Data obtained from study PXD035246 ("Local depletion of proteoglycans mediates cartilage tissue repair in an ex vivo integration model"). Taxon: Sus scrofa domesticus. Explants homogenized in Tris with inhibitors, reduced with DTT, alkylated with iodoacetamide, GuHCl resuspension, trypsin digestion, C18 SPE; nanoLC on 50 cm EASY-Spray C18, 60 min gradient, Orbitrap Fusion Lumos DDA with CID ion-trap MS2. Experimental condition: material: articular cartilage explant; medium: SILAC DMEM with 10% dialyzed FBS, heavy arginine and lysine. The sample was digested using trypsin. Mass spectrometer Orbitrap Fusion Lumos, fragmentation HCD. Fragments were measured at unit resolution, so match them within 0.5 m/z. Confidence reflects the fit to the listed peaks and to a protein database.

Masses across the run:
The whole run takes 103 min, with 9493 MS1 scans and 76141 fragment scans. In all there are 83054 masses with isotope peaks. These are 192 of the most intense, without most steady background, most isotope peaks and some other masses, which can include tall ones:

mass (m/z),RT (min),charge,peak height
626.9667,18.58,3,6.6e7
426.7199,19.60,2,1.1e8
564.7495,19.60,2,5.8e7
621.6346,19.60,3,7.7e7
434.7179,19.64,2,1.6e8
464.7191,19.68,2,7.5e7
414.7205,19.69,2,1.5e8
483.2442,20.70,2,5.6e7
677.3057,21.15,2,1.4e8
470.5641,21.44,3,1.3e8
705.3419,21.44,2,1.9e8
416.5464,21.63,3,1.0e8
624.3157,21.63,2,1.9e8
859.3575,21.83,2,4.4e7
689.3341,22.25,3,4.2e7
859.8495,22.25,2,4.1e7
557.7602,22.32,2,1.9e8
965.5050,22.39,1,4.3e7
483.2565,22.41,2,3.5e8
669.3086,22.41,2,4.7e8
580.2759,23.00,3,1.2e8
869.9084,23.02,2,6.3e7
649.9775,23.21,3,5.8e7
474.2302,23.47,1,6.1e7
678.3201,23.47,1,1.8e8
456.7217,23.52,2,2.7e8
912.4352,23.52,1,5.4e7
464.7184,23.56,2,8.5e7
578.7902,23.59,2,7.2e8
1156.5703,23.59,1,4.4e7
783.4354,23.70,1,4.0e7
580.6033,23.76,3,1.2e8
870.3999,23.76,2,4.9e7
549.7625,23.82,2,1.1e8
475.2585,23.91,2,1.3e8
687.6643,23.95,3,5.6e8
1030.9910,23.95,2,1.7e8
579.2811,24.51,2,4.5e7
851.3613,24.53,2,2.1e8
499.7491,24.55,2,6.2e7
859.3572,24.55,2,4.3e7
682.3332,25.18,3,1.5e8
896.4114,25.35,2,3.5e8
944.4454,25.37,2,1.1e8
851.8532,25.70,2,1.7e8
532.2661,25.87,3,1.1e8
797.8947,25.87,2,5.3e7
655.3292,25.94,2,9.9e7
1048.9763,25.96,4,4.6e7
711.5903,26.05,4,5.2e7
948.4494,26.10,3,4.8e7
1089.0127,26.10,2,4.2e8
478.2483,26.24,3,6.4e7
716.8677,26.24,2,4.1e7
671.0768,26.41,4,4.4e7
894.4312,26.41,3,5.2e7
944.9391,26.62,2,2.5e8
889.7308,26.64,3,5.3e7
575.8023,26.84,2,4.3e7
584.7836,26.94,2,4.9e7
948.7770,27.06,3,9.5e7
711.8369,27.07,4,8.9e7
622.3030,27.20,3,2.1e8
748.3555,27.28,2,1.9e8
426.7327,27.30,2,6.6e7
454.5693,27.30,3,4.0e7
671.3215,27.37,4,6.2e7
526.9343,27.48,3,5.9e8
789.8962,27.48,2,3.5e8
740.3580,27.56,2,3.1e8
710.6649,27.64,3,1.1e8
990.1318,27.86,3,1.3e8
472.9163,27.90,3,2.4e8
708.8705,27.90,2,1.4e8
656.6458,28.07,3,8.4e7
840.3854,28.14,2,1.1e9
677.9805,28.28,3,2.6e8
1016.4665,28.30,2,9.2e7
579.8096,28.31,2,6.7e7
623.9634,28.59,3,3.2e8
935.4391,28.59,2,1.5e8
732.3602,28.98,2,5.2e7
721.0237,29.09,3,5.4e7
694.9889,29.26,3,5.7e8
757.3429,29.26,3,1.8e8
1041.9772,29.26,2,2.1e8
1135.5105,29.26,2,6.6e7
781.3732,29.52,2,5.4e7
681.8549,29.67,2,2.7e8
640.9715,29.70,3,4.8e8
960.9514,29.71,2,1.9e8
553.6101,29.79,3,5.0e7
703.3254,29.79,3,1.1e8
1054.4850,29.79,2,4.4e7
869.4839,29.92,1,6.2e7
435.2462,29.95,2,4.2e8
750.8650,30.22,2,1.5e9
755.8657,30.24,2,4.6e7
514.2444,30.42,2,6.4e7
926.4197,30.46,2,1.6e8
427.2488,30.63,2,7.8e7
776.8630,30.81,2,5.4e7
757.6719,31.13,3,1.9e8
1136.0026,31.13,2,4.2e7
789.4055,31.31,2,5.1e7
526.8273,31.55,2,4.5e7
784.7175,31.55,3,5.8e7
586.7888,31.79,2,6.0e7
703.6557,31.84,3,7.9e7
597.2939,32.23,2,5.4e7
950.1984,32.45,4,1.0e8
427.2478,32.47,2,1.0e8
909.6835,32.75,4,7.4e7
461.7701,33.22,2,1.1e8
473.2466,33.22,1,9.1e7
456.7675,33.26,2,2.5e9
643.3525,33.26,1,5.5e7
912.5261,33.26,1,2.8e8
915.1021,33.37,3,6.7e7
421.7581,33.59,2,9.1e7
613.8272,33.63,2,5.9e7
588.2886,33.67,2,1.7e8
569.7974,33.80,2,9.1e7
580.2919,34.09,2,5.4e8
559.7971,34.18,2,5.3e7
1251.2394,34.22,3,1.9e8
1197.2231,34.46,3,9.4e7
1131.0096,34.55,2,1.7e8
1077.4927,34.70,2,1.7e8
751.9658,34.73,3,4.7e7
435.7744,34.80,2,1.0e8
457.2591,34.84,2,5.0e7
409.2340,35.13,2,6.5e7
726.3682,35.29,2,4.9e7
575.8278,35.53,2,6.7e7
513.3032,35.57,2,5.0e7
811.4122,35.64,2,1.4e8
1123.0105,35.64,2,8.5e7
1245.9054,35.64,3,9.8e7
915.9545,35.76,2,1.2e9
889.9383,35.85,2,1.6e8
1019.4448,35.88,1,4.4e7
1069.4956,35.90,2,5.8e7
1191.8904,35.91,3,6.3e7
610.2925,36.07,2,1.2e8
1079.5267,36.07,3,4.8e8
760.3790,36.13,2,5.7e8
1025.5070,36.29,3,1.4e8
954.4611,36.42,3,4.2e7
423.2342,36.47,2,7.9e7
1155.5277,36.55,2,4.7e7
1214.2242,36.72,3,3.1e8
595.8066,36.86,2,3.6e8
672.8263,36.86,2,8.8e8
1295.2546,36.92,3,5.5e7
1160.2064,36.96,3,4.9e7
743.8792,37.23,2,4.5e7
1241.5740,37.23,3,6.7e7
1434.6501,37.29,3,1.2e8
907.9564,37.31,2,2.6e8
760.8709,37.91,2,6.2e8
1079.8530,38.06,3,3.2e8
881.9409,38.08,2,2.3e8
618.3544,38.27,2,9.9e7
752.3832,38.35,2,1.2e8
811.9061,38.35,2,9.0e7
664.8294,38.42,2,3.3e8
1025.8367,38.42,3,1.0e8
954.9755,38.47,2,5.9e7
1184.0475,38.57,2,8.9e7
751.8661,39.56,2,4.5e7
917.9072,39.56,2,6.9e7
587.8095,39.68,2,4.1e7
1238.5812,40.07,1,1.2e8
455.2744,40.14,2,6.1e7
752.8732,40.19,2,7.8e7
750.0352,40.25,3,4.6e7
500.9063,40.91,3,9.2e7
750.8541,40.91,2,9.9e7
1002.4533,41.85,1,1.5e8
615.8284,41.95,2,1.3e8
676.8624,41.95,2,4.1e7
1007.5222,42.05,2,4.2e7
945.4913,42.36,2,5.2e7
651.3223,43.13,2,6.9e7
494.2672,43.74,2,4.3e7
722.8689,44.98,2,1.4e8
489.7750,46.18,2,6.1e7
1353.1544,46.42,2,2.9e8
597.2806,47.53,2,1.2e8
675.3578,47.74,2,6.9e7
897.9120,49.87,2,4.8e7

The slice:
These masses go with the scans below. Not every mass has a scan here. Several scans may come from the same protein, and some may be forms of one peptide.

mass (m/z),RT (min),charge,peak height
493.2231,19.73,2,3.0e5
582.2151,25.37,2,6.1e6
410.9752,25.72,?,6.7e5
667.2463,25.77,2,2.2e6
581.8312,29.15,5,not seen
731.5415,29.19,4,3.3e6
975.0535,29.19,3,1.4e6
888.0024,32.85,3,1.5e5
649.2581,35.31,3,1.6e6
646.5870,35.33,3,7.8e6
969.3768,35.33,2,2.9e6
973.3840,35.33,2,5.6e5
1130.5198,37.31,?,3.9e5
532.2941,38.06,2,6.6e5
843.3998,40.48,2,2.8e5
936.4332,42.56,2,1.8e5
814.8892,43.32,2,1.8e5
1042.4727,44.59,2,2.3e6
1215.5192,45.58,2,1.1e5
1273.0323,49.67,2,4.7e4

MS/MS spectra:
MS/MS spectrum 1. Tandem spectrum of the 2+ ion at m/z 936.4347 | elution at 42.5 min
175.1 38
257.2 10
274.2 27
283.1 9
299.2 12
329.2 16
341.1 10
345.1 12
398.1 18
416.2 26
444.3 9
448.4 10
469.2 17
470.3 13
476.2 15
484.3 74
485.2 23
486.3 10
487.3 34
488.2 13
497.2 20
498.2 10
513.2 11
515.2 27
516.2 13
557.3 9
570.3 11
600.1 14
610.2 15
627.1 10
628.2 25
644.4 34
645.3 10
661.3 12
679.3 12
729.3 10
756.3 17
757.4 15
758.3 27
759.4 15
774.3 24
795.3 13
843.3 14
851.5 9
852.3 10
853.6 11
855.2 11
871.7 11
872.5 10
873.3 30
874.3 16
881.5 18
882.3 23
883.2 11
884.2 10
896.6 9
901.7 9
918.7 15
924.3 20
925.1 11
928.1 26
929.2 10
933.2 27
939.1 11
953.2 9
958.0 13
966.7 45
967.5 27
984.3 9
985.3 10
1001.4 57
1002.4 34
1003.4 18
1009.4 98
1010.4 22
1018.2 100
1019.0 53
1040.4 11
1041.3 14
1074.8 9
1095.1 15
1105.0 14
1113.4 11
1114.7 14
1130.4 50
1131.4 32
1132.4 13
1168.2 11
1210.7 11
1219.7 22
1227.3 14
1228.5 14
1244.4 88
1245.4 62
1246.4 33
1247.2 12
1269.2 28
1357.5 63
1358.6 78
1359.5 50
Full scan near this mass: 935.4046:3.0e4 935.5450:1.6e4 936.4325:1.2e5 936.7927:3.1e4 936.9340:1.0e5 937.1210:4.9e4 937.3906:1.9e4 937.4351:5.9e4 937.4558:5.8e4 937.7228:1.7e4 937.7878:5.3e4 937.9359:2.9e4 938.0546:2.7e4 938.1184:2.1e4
Fragment annotation:
y1 +R	175.1
y2 +V	274.2
y4 +PL	484.3
y5 +C[Carbamidomethyl]	644.4
y6 +N	758.3
y7 +D	873.3
y8 +Q	1001.4
y9 +E	1130.4
y10 +N	1244.4
y11 +L	1357.5
y11++	679.3
b5	416.2
b6 +V	515.2
b7 +L	628.2
b4-H2O	341.1
b5-H2O	398.1
b6-H2O	497.2
b7-H2O	610.2
a6	487.3
y15++ or a9	843.3
y4 isotope	485.2
y5 isotope	645.3
y6 isotope	759.4
y7 isotope	874.3
y8 isotope	1002.4
y9 isotope	1131.4
y10 isotope	1245.4
Suggested sequence: ADGDGVLNEQDNC[Carbamidomethyl]PLVR
ID confidence: 0.99

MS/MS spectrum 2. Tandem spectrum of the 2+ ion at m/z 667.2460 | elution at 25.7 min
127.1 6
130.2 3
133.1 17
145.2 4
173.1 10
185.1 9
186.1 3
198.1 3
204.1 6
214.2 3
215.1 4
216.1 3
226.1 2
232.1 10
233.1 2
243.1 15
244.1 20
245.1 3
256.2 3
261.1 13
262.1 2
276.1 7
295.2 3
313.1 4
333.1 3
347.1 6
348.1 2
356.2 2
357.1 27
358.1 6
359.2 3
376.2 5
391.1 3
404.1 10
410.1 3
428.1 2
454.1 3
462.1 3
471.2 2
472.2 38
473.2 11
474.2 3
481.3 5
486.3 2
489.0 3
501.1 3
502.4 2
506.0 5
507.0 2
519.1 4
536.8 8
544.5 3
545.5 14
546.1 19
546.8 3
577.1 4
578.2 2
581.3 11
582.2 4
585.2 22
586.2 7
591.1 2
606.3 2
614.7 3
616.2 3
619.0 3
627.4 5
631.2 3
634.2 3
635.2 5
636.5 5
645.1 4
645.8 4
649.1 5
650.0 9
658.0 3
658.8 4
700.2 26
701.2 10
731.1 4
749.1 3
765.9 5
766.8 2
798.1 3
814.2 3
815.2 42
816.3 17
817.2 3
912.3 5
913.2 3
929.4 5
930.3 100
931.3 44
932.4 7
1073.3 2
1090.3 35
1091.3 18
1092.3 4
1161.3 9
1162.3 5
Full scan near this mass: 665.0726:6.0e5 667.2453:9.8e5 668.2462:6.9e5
Fragment annotation:
y1 +R[Label:13C(6)15N(4)]	185.1
y3 +GD	357.1
y4 +D	472.2
y5 +I	585.2
y6 +D	700.2
y7 +D	815.2
y8 +D	930.3
y9 +C[Carbamidomethyl]	1090.3
y9++	546.1
y10 +A	1161.3
y10++	581.3
b2 +GD	173.1
b3 +A	244.1
b4 +C[Carbamidomethyl]	404.1
b5 +D	519.1
b6 +D	634.2
b7 +D	749.1
y4-H2O	454.1
y8-H2O	912.3
y9-NH3	1073.3
b3-H2O	226.1
b5-H2O	501.1
b6-H2O	616.2
b7-H2O	731.1
y3 isotope	358.1
y4 isotope	473.2
y5 isotope	586.2
y6 isotope	701.2
y7 isotope	816.3
y8 isotope	931.3
y9 isotope	1091.3
y10 isotope	1162.3
Suggested sequence: GDAC[Carbamidomethyl]DDDIDGDR[Label:13C(6)15N(4)]
ID confidence: 0.99

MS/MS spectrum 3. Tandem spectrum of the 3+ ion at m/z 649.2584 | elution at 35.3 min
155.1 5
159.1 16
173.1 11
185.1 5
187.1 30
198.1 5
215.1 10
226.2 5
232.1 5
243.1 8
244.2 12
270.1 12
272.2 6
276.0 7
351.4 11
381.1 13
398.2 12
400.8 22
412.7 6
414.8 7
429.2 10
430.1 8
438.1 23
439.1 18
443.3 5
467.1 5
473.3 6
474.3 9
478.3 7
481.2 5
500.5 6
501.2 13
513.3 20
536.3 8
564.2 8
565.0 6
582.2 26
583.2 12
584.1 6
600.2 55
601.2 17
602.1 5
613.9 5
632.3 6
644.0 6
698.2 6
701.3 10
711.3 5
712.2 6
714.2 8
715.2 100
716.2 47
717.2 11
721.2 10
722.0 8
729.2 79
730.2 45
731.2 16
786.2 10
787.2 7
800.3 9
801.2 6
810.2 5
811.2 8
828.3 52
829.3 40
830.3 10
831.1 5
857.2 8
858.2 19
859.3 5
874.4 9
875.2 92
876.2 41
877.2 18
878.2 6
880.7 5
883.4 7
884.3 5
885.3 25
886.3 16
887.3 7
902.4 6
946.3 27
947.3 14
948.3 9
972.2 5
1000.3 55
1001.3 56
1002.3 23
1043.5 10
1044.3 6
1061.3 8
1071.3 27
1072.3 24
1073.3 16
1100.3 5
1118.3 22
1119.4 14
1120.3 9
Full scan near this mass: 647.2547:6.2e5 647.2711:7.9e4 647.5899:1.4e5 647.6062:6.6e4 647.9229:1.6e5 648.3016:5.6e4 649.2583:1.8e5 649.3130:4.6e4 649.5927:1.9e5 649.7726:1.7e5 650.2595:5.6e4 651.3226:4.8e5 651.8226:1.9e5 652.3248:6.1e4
Fragment annotation:
y1 +K[Label:13C(6)15N(2)]	155.1
y2 +D	270.1
y3 +Q	398.2
y4 +D	513.3
y5 +S	600.2
y6 +D	715.2
y7 +C[Carbamidomethyl]	875.2
y7++	438.1
y8 +A	946.3
y9 +D	1061.3
y10 +G	1118.3
b2 +DV	215.1
b4 +DH	467.1
b5 +D	582.2
b6 +F	729.2
b7 +V	828.3
b7++	414.8
b8 +G	885.3
b8++	443.3
b9 +D	1000.3
b10 +A	1071.3
b10++	536.3
y3-NH3	381.1
y6-NH3	698.2
y10-H2O	1100.3
b5-H2O	564.2
b6-H2O	711.3
b7-H2O	810.2
a2	187.1
y5 isotope	601.2
y6 isotope	716.2
b6 isotope	730.2
y7 isotope	876.2
b8 isotope	886.3
y8 isotope	947.3
y10 isotope	1119.4
Suggested sequence: DVDHDFVGDAC[Carbamidomethyl]DSDQDK[Label:13C(6)15N(2)]
ID confidence: 0.99

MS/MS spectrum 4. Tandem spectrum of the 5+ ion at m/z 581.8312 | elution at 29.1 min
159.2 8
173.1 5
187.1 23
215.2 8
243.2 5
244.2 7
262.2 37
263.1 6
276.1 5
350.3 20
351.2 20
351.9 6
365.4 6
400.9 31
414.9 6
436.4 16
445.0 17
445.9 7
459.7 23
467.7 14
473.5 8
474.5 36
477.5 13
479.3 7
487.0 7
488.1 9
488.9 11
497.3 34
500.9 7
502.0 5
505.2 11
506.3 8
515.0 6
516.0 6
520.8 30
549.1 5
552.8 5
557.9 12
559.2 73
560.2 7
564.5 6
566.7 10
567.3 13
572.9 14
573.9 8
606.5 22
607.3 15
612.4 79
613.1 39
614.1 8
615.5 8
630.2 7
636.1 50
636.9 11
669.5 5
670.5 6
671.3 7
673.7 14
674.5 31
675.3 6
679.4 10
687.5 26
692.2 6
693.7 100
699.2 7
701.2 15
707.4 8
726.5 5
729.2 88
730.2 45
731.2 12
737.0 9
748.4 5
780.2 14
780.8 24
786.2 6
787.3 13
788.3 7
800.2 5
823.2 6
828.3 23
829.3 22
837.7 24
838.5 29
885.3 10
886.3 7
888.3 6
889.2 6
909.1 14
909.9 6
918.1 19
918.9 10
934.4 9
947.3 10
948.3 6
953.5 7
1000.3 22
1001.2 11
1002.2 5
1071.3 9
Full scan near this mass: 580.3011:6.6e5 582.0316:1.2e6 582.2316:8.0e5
Against scan 3, this peptide measures about 959.37 Da heavier. Shared peaks include scan 3's b2, b6, b7, b8, b9 and b10. Shifted by that mass, divided by the ion's charge: that scan's y7++ to 918.1 (y16++ here).
Fragment annotation:
y2 +SR	262.2
y4 +QD	505.2
y6 +GH	699.2
y6++	350.3
y8++ +GD	436.4
y10++ +KD	557.9
y11++ +D	615.5
y13++ +DQ	737.0
y14++ +S	780.2
y14+++	520.8
y15+++ +D	559.2
y16++ +C[Carbamidomethyl]	918.1
y16+++	612.4
y17++ +A	953.5
y17+++	636.1
y18+++ +D	674.5
y19+++ +G	693.7
b2 +DV	215.2
b6	729.2
b7 +V	828.3
b8 +G	885.3
b9 +D	1000.3
b10 +A	1071.3
b12++ +C[Carbamidomethyl]D	673.7
y4-NH3	488.1
a2	187.1
b6 isotope	730.2
b8 isotope	886.3
b9 isotope	1001.2
Suggested sequence: DVDHDFVGDAC[Carbamidomethyl]DSDQDKDGDGHQDSR
ID confidence: 0.99

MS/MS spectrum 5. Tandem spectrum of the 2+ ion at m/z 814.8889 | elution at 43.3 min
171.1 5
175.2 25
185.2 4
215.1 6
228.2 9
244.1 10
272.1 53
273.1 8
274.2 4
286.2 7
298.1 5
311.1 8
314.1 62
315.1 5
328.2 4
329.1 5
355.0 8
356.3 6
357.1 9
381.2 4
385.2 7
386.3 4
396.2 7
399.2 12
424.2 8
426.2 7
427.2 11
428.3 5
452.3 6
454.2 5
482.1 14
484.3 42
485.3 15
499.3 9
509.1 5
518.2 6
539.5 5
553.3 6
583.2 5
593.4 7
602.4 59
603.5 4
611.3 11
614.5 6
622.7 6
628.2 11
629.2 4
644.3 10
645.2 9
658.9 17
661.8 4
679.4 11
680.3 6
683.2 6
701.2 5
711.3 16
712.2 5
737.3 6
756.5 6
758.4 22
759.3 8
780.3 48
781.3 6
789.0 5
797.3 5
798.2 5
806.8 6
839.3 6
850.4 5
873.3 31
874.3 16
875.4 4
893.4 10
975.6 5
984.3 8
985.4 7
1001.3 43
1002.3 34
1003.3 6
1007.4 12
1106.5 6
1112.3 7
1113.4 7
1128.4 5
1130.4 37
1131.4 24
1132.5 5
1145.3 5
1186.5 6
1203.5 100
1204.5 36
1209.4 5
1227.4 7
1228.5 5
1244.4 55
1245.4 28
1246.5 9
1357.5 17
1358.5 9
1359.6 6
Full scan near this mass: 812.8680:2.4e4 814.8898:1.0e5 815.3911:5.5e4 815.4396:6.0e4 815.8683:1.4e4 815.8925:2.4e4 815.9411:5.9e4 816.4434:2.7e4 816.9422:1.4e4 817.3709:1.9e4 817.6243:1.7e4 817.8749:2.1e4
Against scan 1, this peptide measures about 243.09 Da lighter. Recurring here: scan 1's y5, y6, y7, y8, y9, y10, y11 and y11++. Shifted by that mass: that scan's b6 to 272.1 (b3 here), b7 to 385.2 (b4 here).
Fragment annotation:
y1 +R	175.2
y4 +PLV	484.3
y5 +C[Carbamidomethyl]	644.3
y6 +N	758.4
y7 +D	873.3
y8 +Q	1001.3
y9 +E	1130.4
y10 +N	1244.4
y11 +L	1357.5
y11++	679.4
b3 +DGV	272.1
b4 +L	385.2
b5 +N	499.3
b6 +E	628.2
b7 +Q	756.5
b10 +DNC[Carbamidomethyl]	1145.3
y8-NH3	984.3
y9-NH3	1113.4
y10-NH3	1227.4
b5-NH3	482.1
b6-NH3	611.3
b10-NH3	1128.4
a3	244.1
a4	357.1
y4 isotope	485.3
b6 isotope	629.2
y6 isotope	759.3
y7 isotope	874.3
y8 isotope	1002.3
y9 isotope	1131.4
y10-NH3 isotope	1228.5
y10 isotope	1245.4
y11 isotope	1358.5
Suggested sequence: DGVLNEQDNC[Carbamidomethyl]PLVR
ID confidence: 0.99

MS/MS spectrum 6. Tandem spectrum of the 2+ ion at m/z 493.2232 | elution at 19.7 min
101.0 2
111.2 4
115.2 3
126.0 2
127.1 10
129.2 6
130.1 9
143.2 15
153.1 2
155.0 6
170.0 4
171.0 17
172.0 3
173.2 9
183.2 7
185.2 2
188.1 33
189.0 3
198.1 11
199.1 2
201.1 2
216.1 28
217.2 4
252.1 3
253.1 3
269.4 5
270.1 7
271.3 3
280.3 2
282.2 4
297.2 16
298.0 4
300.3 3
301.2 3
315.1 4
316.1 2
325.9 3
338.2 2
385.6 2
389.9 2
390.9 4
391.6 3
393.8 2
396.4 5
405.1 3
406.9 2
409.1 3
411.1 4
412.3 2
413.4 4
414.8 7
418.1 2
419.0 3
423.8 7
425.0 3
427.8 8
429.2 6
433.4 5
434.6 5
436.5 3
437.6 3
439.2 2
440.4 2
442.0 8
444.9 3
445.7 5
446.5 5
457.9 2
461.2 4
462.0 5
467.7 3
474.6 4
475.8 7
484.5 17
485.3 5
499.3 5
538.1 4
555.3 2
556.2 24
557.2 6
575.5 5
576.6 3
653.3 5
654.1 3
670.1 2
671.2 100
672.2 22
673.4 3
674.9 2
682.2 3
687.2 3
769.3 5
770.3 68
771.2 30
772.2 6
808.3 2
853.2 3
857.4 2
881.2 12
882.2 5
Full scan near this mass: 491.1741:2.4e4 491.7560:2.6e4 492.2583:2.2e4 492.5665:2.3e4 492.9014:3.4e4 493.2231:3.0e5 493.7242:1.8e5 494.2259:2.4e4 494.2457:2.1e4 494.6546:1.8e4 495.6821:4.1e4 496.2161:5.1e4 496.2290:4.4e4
Fragment annotation:
y1 +R[Label:13C(6)15N(4)]	185.2
y2 +P	282.2
y3 +C[Carbamidomethyl]	442.0
y4 +N	556.2
y5 +D	671.2
y6 +V	770.3
b2 +NT	216.1
b3 +V	315.1
b2-H2O	198.1
b3-H2O	297.2
b6-NH3	687.2
a2	188.1
precursor-H2O++	484.5
y4 isotope	557.2
y5 isotope	672.2
y6 isotope	771.2
Suggested sequence: NTVDNC[Carbamidomethyl]PR[Label:13C(6)15N(4)]
ID confidence: 0.99

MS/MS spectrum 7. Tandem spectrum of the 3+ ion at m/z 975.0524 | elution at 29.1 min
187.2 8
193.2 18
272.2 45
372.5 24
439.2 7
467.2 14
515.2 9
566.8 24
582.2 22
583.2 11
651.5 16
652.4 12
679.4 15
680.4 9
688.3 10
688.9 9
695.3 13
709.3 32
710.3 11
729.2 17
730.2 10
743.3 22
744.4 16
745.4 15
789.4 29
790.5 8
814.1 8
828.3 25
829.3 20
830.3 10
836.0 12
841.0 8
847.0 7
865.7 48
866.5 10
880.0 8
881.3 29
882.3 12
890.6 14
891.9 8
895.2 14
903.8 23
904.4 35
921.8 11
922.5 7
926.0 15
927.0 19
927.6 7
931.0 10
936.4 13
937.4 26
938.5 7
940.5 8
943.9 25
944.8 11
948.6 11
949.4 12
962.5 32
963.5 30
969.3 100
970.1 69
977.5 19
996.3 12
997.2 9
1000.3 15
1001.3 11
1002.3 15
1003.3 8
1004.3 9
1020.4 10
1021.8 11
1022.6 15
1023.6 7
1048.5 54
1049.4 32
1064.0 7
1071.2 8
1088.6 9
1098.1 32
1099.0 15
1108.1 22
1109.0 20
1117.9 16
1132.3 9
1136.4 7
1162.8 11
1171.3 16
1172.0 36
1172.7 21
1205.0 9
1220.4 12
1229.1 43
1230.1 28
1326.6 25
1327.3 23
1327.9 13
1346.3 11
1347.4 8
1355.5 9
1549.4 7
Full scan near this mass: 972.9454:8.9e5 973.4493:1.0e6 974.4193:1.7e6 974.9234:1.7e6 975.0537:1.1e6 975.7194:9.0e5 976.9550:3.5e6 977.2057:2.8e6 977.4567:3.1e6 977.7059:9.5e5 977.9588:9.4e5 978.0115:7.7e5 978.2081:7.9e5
Compared with scan 4, the neutral mass is about 18.02 Da heavier. Recurring here: that scan's b6, b7 and b9. Shifted by that mass, divided by the ion's charge: scan 4's y10++ to 566.8, y14++ to 789.4, y16++ to 927.0, y17++ to 962.5.
Fragment annotation:
y2 +SR[Label:13C(6)15N(4)]	272.2
y4 +QD	515.2
y6 +GH	709.3
y8 +GD	881.3
y9 +D	996.3
y10++ +K[Label:13C(6)15N(2)]	566.8
y12++ +QD	688.3
y14++ +SD	789.4
y15++ +D	847.0
y16++ +C[Carbamidomethyl]	927.0
y17++ +A	962.5
y19++ +GD	1048.5
y20++ +V	1098.1
y21++ +F	1172.0
y22++ +D	1229.1
y23+++ +H	865.7
y24++ +D	1355.5
b4	467.2
b5 +D	582.2
b6 +F	729.2
b7 +V	828.3
b9 +GD	1000.3
b18++	1021.8
b20++ +GD	1108.1
b21++ +G	1136.4
b22++ +H	1205.0
b24++ +QD	1326.6
a4	439.2
precursor-H2O+++	969.3
b5 isotope	583.2
y6 isotope	710.3
b6 isotope	730.2
y8 isotope	882.3
y9 isotope	997.2
b9 isotope	1001.3
Suggested sequence: DVDHDFVGDAC[Carbamidomethyl]DSDQDK[Label:13C(6)15N(2)]DGDGHQDSR[Label:13C(6)15N(4)]
ID confidence: 0.99

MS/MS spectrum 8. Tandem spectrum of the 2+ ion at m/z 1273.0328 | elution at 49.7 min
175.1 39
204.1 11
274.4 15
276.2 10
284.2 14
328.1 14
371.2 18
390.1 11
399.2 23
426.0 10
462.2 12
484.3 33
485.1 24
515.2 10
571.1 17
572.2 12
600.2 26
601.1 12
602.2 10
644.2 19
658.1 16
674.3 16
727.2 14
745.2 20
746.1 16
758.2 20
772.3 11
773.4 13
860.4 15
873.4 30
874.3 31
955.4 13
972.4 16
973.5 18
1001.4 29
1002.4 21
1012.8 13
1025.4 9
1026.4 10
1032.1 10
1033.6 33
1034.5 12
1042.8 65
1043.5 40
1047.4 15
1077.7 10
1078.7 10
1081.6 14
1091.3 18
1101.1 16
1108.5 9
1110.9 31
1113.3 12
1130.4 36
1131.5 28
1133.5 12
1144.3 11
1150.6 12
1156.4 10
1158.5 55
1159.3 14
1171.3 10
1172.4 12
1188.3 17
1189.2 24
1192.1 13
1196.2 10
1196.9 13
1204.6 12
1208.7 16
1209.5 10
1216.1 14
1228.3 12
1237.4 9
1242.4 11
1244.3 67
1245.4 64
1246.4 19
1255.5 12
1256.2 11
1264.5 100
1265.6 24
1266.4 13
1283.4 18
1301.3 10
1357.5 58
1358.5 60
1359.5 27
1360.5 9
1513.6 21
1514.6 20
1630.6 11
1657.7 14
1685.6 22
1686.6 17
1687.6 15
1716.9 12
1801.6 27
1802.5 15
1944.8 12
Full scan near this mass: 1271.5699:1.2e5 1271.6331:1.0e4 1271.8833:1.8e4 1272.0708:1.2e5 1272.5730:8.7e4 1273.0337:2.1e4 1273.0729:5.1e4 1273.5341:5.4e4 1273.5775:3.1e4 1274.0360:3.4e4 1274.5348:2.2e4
Relative to scan 1, the neutral mass is about 673.20 Da heavier. Shared peaks include scan 1's y4, y5, y6, y7, y8, y9, y10 and y11. Shifted by that mass: scan 1's b6 to 1188.3 (b12 here), b7 to 1301.3 (b13 here).
Fragment annotation:
y1 +R	175.1
y4 +PLV	484.3
y5 +C[Carbamidomethyl]	644.2
y6 +N	758.2
y7 +D	873.4
y8 +Q	1001.4
y9 +E	1130.4
y10 +N	1244.3
y11 +L	1357.5
y13 +GV	1513.6
y15 +GD	1685.6
y19++	1042.8
b4	462.2
b6 +PD	674.3
b7 +A	745.2
b10 +DGD	1032.1
b12 +GV	1188.3
b13 +L	1301.3
y9-NH3	1113.3
y19-H2O++	1033.6
b7-H2O	727.2
b13-H2O	1283.4
y8 isotope	1002.4
y9 isotope	1131.5
y10 isotope	1245.4
y11 isotope	1358.5
y13 isotope	1514.6
y15 isotope	1686.6
Suggested sequence: DAC[Carbamidomethyl]DPDADGDGVLNEQDNC[Carbamidomethyl]PLVR
ID confidence: 0.99

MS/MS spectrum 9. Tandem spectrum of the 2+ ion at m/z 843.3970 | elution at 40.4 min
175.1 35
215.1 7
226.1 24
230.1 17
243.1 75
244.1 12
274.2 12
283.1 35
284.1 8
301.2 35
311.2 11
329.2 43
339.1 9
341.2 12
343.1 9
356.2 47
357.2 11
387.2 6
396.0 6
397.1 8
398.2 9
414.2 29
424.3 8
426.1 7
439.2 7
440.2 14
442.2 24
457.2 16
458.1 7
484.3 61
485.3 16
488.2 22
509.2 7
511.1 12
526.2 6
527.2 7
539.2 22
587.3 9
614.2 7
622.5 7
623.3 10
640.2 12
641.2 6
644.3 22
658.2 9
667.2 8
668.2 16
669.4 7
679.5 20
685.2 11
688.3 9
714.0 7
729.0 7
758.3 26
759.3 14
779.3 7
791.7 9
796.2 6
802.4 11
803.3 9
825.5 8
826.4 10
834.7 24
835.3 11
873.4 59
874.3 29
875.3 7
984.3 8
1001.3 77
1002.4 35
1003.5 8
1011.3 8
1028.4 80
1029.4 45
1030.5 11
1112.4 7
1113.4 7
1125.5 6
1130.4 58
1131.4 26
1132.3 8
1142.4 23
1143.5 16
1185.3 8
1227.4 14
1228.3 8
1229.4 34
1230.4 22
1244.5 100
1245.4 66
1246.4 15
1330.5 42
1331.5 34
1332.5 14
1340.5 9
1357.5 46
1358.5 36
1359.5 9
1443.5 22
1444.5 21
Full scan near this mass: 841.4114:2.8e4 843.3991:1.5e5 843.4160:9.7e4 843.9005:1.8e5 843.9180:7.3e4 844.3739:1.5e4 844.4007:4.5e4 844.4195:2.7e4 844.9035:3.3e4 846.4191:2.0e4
Against scan 5, this peptide measures about 57.02 Da heavier. Shared peaks include scan 5's y5, y6, y7, y8, y9, y10, y11 and y11++. Shifted by that mass: that scan's b3 to 329.2 (b4 here), b4 to 442.2 (b5 here), b6 to 685.2 (b7 here).
Fragment annotation:
y1 +R	175.1
y2 +V	274.2
y3 +L	387.2
y4 +P	484.3
y5 +C[Carbamidomethyl]	644.3
y6 +N	758.3
y7 +D	873.4
y8 +Q	1001.3
y9 +E	1130.4
y10 +N	1244.5
y11 +L	1357.5
y11++	679.5
y12++ +V	729.0
b3 +GDG	230.1
b4 +V	329.2
b5 +L	442.2
b7 +NE	685.2
y8-NH3	984.3
y9-H2O	1112.4
b5-H2O	424.3
b6-NH3	539.2
b7-H2O	667.2
b7-NH3	668.2
b8-NH3	796.2
b11-NH3	1185.3
a5	414.2
y4 isotope	485.3
b7-NH3 isotope	669.4
y6 isotope	759.3
y7 isotope	874.3
y8 isotope	1002.4
y9 isotope	1131.4
y10 isotope	1245.4
y11 isotope	1358.5
Suggested sequence: GDGVLNEQDNC[Carbamidomethyl]PLVR
ID confidence: 0.99

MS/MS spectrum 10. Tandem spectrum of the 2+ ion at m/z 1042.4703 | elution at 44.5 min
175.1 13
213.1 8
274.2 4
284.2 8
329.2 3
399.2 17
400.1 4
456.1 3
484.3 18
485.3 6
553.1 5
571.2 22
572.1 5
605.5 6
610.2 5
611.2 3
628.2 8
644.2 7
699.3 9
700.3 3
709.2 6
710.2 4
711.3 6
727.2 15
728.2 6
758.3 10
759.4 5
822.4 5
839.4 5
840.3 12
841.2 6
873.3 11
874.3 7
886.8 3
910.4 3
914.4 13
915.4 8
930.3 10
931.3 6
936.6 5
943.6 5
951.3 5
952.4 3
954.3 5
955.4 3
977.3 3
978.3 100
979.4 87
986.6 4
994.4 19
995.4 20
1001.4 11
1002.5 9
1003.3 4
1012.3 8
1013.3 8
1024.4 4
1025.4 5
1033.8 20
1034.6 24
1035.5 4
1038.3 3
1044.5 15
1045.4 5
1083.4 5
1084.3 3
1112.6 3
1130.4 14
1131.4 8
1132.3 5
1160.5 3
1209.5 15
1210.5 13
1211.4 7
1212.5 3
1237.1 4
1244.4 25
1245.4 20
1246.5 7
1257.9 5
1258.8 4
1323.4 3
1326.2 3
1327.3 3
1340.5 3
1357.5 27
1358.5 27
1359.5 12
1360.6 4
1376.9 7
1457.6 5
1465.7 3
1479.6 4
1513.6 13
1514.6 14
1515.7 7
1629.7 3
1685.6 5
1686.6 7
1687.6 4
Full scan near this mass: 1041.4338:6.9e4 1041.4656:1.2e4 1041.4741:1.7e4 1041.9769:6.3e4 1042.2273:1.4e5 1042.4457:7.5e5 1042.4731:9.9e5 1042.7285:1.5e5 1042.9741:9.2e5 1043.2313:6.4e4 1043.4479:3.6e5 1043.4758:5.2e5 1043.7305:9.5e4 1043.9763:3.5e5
Relative to scan 1, this peptide measures about 212.07 Da heavier. Recurring here: scan 1's y4, y5, y6, y7, y8, y9, y10 and y11. Moved by the same mass: that scan's b5 to 628.2 (b7 here), b6 to 727.2 (b8 here), b7 to 840.3 (b9 here).
Fragment annotation:
y1 +R	175.1
y2 +V	274.2
y4 +PL	484.3
y5 +C[Carbamidomethyl]	644.2
y6 +N	758.3
y7 +D	873.3
y8 +Q	1001.4
y9 +E	1130.4
y10 +N	1244.4
y11 +L	1357.5
y13 +GV	1513.6
y15 +GD	1685.6
y18++ +DAD	994.4
b2 +PD	213.1
b3 +A	284.2
b4 +D	399.2
b5 +G	456.1
b6 +D	571.2
b7 +G	628.2
b8 +V	727.2
b9 +L	840.3
b10 +N	954.3
b11 +E	1083.4
y9-H2O	1112.6
y11-NH3	1340.5
b6-H2O	553.1
b7-H2O	610.2
b8-H2O	709.2
b9-H2O	822.4
a8	699.3
b4 isotope	400.1
y4 isotope	485.3
b6 isotope	572.1
b8 isotope	728.2
y6 isotope	759.4
b9 isotope	841.2
y7 isotope	874.3
b10 isotope	955.4
b11 isotope	1084.3
y9 isotope	1131.4
y10 isotope	1245.4
y11 isotope	1358.5
y13 isotope	1514.6
Suggested sequence: PDADGDGVLNEQDNC[Carbamidomethyl]PLVR
ID confidence: 0.99

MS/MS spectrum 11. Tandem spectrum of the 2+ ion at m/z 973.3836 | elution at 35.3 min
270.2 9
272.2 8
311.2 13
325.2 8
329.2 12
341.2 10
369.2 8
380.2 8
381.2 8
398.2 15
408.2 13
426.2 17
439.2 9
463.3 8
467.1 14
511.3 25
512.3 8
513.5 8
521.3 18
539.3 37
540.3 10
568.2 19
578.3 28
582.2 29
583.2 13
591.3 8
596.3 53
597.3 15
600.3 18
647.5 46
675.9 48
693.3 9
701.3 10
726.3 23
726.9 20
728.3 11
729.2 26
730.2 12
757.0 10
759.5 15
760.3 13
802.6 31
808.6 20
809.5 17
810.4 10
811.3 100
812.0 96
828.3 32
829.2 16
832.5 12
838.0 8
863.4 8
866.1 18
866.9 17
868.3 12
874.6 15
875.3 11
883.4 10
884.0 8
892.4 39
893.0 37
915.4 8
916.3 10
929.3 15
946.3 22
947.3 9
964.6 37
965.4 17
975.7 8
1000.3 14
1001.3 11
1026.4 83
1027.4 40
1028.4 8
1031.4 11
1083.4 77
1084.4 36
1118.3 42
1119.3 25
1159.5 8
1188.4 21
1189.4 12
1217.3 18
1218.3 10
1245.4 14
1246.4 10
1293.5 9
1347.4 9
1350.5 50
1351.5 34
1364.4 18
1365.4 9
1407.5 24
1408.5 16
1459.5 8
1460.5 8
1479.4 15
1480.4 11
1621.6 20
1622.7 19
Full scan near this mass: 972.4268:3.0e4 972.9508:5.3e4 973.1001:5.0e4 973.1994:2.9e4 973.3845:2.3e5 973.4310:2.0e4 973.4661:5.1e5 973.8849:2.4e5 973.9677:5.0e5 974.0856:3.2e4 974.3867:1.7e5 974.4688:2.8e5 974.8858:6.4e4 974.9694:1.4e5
The same neutral mass as scan 3, in a different charge state and at about the same time. Recurring here: scan 3's b7, b9, y2, y3, y5, y7, y8 and y10.
Fragment annotation:
y2 +DK[Label:13C(6)15N(2)]	270.2
y3 +Q	398.2
y5 +SD	600.3
y7 +C[Carbamidomethyl]D	875.3
y8 +A	946.3
y10 +GD	1118.3
y11 +V	1217.3
y12 +F	1364.4
y13 +D	1479.4
b4	467.1
b5 +D	582.2
b6 +F	729.2
b7 +V	828.3
b9 +GD	1000.3
y3-H2O	380.2
y8-NH3	929.3
a4	439.2
a6	701.3
precursor-H2O++	964.6
b5 isotope	583.2
b6 isotope	730.2
b7 isotope	829.2
y8 isotope	947.3
b9 isotope	1001.3
y10 isotope	1119.3
y11 isotope	1218.3
y12 isotope	1365.4
y13 isotope	1480.4
Suggested sequence: DVDHDFVGDAC[Carbamidomethyl]DSDQDK[Label:13C(6)15N(2)]
ID confidence: 0.99

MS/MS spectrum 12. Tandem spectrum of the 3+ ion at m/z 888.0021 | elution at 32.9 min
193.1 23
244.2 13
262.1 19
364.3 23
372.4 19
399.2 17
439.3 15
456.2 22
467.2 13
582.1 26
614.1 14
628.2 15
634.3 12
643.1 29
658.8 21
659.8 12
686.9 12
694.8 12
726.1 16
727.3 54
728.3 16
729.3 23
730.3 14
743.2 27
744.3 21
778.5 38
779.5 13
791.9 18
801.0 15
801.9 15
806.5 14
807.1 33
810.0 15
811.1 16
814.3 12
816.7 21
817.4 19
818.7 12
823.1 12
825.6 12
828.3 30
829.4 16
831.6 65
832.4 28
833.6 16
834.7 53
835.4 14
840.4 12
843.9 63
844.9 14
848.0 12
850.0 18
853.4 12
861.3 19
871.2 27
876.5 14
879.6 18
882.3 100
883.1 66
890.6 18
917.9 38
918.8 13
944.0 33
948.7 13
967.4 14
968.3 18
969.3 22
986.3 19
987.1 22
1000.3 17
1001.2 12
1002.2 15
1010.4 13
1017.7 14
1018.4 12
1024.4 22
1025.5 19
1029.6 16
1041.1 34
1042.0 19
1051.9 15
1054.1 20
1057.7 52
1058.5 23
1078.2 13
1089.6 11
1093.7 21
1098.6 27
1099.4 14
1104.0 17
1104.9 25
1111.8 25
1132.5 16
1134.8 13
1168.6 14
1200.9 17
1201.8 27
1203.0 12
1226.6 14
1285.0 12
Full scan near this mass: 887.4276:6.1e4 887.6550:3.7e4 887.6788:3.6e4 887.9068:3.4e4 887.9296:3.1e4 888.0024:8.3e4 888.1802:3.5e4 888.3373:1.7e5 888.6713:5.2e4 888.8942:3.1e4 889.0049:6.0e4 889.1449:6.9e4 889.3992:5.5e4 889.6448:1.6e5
Relative to scan 4, the neutral mass is about 243.14 Da lighter. Recurring here: that scan's b6, b7 and b9. Shifted by that mass, divided by the ion's charge: scan 4's y4 to 262.1 (y2 here), y6 to 456.2 (y4 here), y14++ to 658.8 (y12++ here), y17++ to 831.6 (y15++ here).
Fragment annotation:
y2 +QD	262.1
y3 +H	399.2
y4 +G	456.2
y6 +GD	628.2
y7 +D	743.2
y8 +K	871.2
y9 +D	986.3
y12++ +SDQ	658.8
y15++ +AC[Carbamidomethyl]D	831.6
y17++ +GD	917.9
y18++ +V	967.4
y19++ +F	1041.1
y20++ +D	1098.6
y21+++ +H	778.5
b4	467.2
b5 +D	582.1
b6 +F	729.3
b7 +V	828.3
b9 +GD	1000.3
b20++	1104.0
b21++ +G	1132.5
b22++ +H	1200.9
b23+++ +Q	843.9
y8-H2O	853.4
y9-NH3	969.3
precursor-H2O+++	882.3
b6 isotope	730.3
b7 isotope	829.4
b9 isotope	1001.2
Suggested sequence: DVDHDFVGDAC[Carbamidomethyl]DSDQDKDGDGHQD
ID confidence: 0.99

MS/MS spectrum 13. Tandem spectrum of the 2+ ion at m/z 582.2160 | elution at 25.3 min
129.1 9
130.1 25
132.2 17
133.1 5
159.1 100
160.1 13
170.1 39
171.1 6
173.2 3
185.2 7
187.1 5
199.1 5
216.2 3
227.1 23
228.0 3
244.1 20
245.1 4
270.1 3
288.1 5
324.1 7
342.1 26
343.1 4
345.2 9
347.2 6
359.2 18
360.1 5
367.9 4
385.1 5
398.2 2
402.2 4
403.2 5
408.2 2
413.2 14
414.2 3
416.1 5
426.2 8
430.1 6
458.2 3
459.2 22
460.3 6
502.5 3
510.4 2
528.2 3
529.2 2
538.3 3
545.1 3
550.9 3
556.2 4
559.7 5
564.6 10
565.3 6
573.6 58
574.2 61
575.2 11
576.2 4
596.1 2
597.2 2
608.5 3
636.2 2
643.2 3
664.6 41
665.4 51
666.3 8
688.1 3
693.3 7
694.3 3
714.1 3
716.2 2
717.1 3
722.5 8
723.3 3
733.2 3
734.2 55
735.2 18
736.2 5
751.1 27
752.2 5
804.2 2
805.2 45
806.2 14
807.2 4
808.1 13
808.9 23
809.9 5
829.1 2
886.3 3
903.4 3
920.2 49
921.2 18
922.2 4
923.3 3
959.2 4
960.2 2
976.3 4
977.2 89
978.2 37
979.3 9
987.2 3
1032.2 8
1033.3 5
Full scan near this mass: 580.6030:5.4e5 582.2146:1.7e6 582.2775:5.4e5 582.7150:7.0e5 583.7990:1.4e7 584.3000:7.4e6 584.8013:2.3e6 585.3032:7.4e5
Fragment annotation:
y1 +R[Label:13C(6)15N(4)]	185.2
y2 +C[Carbamidomethyl]	345.2
y3 +N	459.2
y4 +D	574.2
y5 +C[Carbamidomethyl]	734.2
y6 +A	805.2
y7 +D	920.2
y8 +G	977.2
b2 +WG	244.1
b3 +D	359.2
b4 +A	430.1
b8	979.3
y4-H2O	556.2
y5-H2O	716.2
b2-NH3	227.1
b3-NH3	342.1
a2	216.2
a4	402.2
precursor-H2O++	573.6
b3 isotope	360.1
y3 isotope	460.3
y4 isotope	575.2
y5 isotope	735.2
y6 isotope	806.2
y7 isotope	921.2
y8 isotope	978.2
Suggested sequence: WGDAC[Carbamidomethyl]DNC[Carbamidomethyl]R[Label:13C(6)15N(4)]
ID confidence: 0.99

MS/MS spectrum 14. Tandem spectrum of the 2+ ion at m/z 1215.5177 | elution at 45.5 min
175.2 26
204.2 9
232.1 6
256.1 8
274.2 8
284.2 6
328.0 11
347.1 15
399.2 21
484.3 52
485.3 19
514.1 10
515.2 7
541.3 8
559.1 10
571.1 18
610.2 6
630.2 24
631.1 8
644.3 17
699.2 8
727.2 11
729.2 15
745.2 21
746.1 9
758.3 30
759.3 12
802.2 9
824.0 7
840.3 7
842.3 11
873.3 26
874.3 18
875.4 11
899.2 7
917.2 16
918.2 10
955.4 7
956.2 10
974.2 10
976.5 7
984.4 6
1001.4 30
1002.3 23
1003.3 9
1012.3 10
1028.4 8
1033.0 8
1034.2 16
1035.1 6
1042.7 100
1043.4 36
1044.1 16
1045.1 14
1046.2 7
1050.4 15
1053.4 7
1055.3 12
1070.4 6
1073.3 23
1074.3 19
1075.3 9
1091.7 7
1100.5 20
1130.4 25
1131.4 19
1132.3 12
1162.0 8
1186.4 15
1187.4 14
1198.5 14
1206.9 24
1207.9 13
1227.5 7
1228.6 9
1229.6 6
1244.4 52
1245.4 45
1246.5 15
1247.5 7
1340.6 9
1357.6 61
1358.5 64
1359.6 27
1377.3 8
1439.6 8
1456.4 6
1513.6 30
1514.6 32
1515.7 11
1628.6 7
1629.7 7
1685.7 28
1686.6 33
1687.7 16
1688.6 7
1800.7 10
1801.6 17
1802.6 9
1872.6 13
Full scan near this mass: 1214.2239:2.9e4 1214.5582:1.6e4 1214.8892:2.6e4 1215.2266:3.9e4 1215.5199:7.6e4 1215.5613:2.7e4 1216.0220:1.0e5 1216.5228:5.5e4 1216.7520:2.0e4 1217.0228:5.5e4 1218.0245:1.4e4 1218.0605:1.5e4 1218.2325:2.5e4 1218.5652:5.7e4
Against scan 8, this peptide measures about 115.03 Da lighter. Recurring here: scan 8's y7, y8, y9, y10, y11, y13, y15 and y19++. Shifted by that mass: that scan's b4 to 347.1 (b3 here), b6 to 559.1 (b5 here), b7 to 630.2 (b6 here), b10 to 917.2 (b9 here), b12 to 1073.3 (b11 here).
Fragment annotation:
y1 +R	175.2
y2 +V	274.2
y4 +PL	484.3
y5 +C[Carbamidomethyl]	644.3
y6 +N	758.3
y7 +D	873.3
y8 +Q	1001.4
y9 +E	1130.4
y10 +N	1244.4
y11 +L	1357.6
y13 +GV	1513.6
y14 +D	1628.6
y15 +G	1685.7
y16 +D	1800.7
y19++ +PDA	1042.7
b2 +AC[Carbamidomethyl]	232.1
b3 +D	347.1
b5 +PD	559.1
b6 +A	630.2
b7 +D	745.2
b8 +G	802.2
b9 +D	917.2
b10 +G	974.2
b11 +V	1073.3
b12 +L	1186.4
y2-H2O	256.1
y8-NH3	984.4
y10-NH3	1227.5
y11-NH3	1340.6
y12-NH3	1439.6
b5-H2O	541.3
b7-H2O	727.2
b9-H2O	899.2
b10-H2O	956.2
b11-H2O	1055.3
y4 isotope	485.3
b6 isotope	631.1
b7 isotope	746.1
y6 isotope	759.3
y7 isotope	874.3
b9 isotope	918.2
y8 isotope	1002.3
b11 isotope	1074.3
y9 isotope	1131.4
y10 isotope	1245.4
y11 isotope	1358.5
y13 isotope	1514.6
y14 isotope	1629.7
y15 isotope	1686.6
Suggested sequence: AC[Carbamidomethyl]DPDADGDGVLNEQDNC[Carbamidomethyl]PLVR
ID confidence: 0.99

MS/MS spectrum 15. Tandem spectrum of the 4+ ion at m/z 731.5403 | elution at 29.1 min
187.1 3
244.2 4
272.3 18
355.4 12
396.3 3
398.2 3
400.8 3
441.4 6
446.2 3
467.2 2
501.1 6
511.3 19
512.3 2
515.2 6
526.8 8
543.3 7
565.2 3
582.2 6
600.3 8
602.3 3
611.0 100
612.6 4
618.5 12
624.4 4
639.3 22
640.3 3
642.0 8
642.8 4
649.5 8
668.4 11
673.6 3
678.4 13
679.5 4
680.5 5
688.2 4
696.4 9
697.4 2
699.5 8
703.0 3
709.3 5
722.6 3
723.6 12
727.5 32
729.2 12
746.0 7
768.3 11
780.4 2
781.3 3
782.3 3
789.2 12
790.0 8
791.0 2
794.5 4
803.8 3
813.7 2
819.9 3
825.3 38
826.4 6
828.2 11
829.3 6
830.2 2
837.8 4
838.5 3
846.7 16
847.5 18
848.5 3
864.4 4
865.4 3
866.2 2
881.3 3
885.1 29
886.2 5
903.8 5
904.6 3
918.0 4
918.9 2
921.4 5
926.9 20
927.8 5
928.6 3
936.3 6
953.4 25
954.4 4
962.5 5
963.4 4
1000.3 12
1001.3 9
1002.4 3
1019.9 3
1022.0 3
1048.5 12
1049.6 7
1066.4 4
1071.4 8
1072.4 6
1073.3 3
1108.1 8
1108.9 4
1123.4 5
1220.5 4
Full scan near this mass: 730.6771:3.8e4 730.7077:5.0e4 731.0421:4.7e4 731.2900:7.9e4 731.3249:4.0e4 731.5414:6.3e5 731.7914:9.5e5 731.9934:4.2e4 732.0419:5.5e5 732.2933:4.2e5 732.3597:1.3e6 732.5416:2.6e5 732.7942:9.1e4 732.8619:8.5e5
The same neutral mass as scan 7, in a different charge state and at about the same time. Recurring here: that scan's b9, y2, y4, y6, y8, y14++, y16++ and y19++.
Fragment annotation:
y2 +SR[Label:13C(6)15N(4)]	272.3
y4 +QD	515.2
y6 +GH	709.3
y6++	355.4
y8 +GD	881.3
y14++	789.2
y14+++	526.8
y16++ +C[Carbamidomethyl]D	926.9
y16+++	618.5
y18++ +DA	1019.9
y19++ +G	1048.5
y19+++	699.5
b4	467.2
b5 +D	582.2
b6 +F	729.2
b7 +V	828.2
b9 +GD	1000.3
b10 +A	1071.4
y17-H2O++	953.4
a2	187.1
y15++ or b23+++	846.7
b7 isotope	829.3
b9 isotope	1001.3
b10 isotope	1072.4
Suggested sequence: DVDHDFVGDAC[Carbamidomethyl]DSDQDK[Label:13C(6)15N(2)]DGDGHQDSR[Label:13C(6)15N(4)]
ID confidence: 0.99

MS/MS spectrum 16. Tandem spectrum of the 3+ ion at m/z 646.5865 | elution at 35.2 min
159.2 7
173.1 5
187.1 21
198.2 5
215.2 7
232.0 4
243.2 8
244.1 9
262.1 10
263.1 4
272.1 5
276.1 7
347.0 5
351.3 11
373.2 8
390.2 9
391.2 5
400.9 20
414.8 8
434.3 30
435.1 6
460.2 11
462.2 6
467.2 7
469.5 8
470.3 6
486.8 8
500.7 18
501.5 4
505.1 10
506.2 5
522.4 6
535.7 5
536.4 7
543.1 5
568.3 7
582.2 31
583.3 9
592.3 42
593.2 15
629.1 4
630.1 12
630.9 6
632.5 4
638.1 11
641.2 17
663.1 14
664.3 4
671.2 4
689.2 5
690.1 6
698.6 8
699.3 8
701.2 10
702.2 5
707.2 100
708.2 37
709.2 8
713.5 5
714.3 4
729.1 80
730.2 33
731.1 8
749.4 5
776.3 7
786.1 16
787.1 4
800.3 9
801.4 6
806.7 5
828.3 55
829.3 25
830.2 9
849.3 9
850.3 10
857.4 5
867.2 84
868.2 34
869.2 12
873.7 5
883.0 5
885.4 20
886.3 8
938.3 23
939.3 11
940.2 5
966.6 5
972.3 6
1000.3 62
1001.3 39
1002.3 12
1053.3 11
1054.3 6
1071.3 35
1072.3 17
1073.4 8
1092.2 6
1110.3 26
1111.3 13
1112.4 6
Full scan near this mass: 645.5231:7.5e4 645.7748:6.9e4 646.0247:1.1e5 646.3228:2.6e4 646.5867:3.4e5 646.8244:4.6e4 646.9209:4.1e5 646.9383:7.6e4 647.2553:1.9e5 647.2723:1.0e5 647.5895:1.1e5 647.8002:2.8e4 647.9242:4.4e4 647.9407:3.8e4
Compared with scan 11, the neutral mass is about 8.01 Da lighter. The peaks in common include that scan's b4, b5, b6, b7 and b9. Shifted by that mass: scan 11's y2 to 262.1, y3 to 390.2, y5 to 592.3, y7 to 867.2, y8 to 938.3.
Fragment annotation:
y2 +DK	262.1
y3 +Q	390.2
y4 +D	505.1
y5 +S	592.3
y6 +D	707.2
y7 +C[Carbamidomethyl]	867.2
y8 +A	938.3
y9 +D	1053.3
y10 +G	1110.3
b2 +DV	215.2
b4 +DH	467.2
b5 +D	582.2
b6 +F	729.1
b7 +V	828.3
b8 +G	885.4
b9 +D	1000.3
b9++	500.7
b10 +A	1071.3
y6-H2O	689.2
y7-H2O	849.3
y7-NH3	850.3
a6	701.2
a7	800.3
y7++ or b8-H2O++	434.3
b5 isotope	583.3
y5 isotope	593.2
y6 isotope	708.2
b6 isotope	730.2
b7 isotope	829.3
y7 isotope	868.2
b8 isotope	886.3
y8 isotope	939.3
b9 isotope	1001.3
y9 isotope	1054.3
b10 isotope	1072.3
y10 isotope	1111.3
Suggested sequence: DVDHDFVGDAC[Carbamidomethyl]DSDQDK
ID confidence: 0.99

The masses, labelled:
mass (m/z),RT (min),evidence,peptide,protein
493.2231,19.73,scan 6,NTVDNC[Carbamidomethyl]PR[Label:13C(6)15N(4)],COMP
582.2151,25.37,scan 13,WGDAC[Carbamidomethyl]DNC[Carbamidomethyl]R[Label:13C(6)15N(4)],COMP
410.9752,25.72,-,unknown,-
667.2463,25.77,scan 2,GDAC[Carbamidomethyl]DDDIDGDR[Label:13C(6)15N(4)],COMP
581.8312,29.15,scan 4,DVDHDFVGDAC[Carbamidomethyl]DSDQDKDGDGHQDSR,COMP
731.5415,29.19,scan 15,DVDHDFVGDAC[Carbamidomethyl]DSDQDK[Label:13C(6)15N(2)]DGDGHQDSR[Label:13C(6)15N(4)],COMP
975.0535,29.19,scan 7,DVDHDFVGDAC[Carbamidomethyl]DSDQDK[Label:13C(6)15N(2)]DGDGHQDSR[Label:13C(6)15N(4)],COMP
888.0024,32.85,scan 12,DVDHDFVGDAC[Carbamidomethyl]DSDQDKDGDGHQD,COMP
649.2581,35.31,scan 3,DVDHDFVGDAC[Carbamidomethyl]DSDQDK[Label:13C(6)15N(2)],COMP
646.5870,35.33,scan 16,DVDHDFVGDAC[Carbamidomethyl]DSDQDK,COMP
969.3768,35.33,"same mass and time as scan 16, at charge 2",DVDHDFVGDAC[Carbamidomethyl]DSDQDK,COMP
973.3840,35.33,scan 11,DVDHDFVGDAC[Carbamidomethyl]DSDQDK[Label:13C(6)15N(2)],COMP
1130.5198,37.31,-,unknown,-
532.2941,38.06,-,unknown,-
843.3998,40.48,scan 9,GDGVLNEQDNC[Carbamidomethyl]PLVR,COMP
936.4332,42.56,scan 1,ADGDGVLNEQDNC[Carbamidomethyl]PLVR,COMP
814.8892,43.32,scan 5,DGVLNEQDNC[Carbamidomethyl]PLVR,COMP
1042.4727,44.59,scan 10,PDADGDGVLNEQDNC[Carbamidomethyl]PLVR,COMP
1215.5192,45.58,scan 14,AC[Carbamidomethyl]DPDADGDGVLNEQDNC[Carbamidomethyl]PLVR,COMP
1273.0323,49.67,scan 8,DAC[Carbamidomethyl]DPDADGDGVLNEQDNC[Carbamidomethyl]PLVR,COMP

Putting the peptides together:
- Scans 1, 2, 3, 4, 5, 6, 7, 8, 9, 10, 11, 12, 13, 14, 15 and 16: 12 peptides of Cartilage oligomeric matrix protein (COMP, A0A8D2BJ94). These scans cover residues 309-331, 343-351, 367-378, 381-388 and 419-444 of its 758 residues.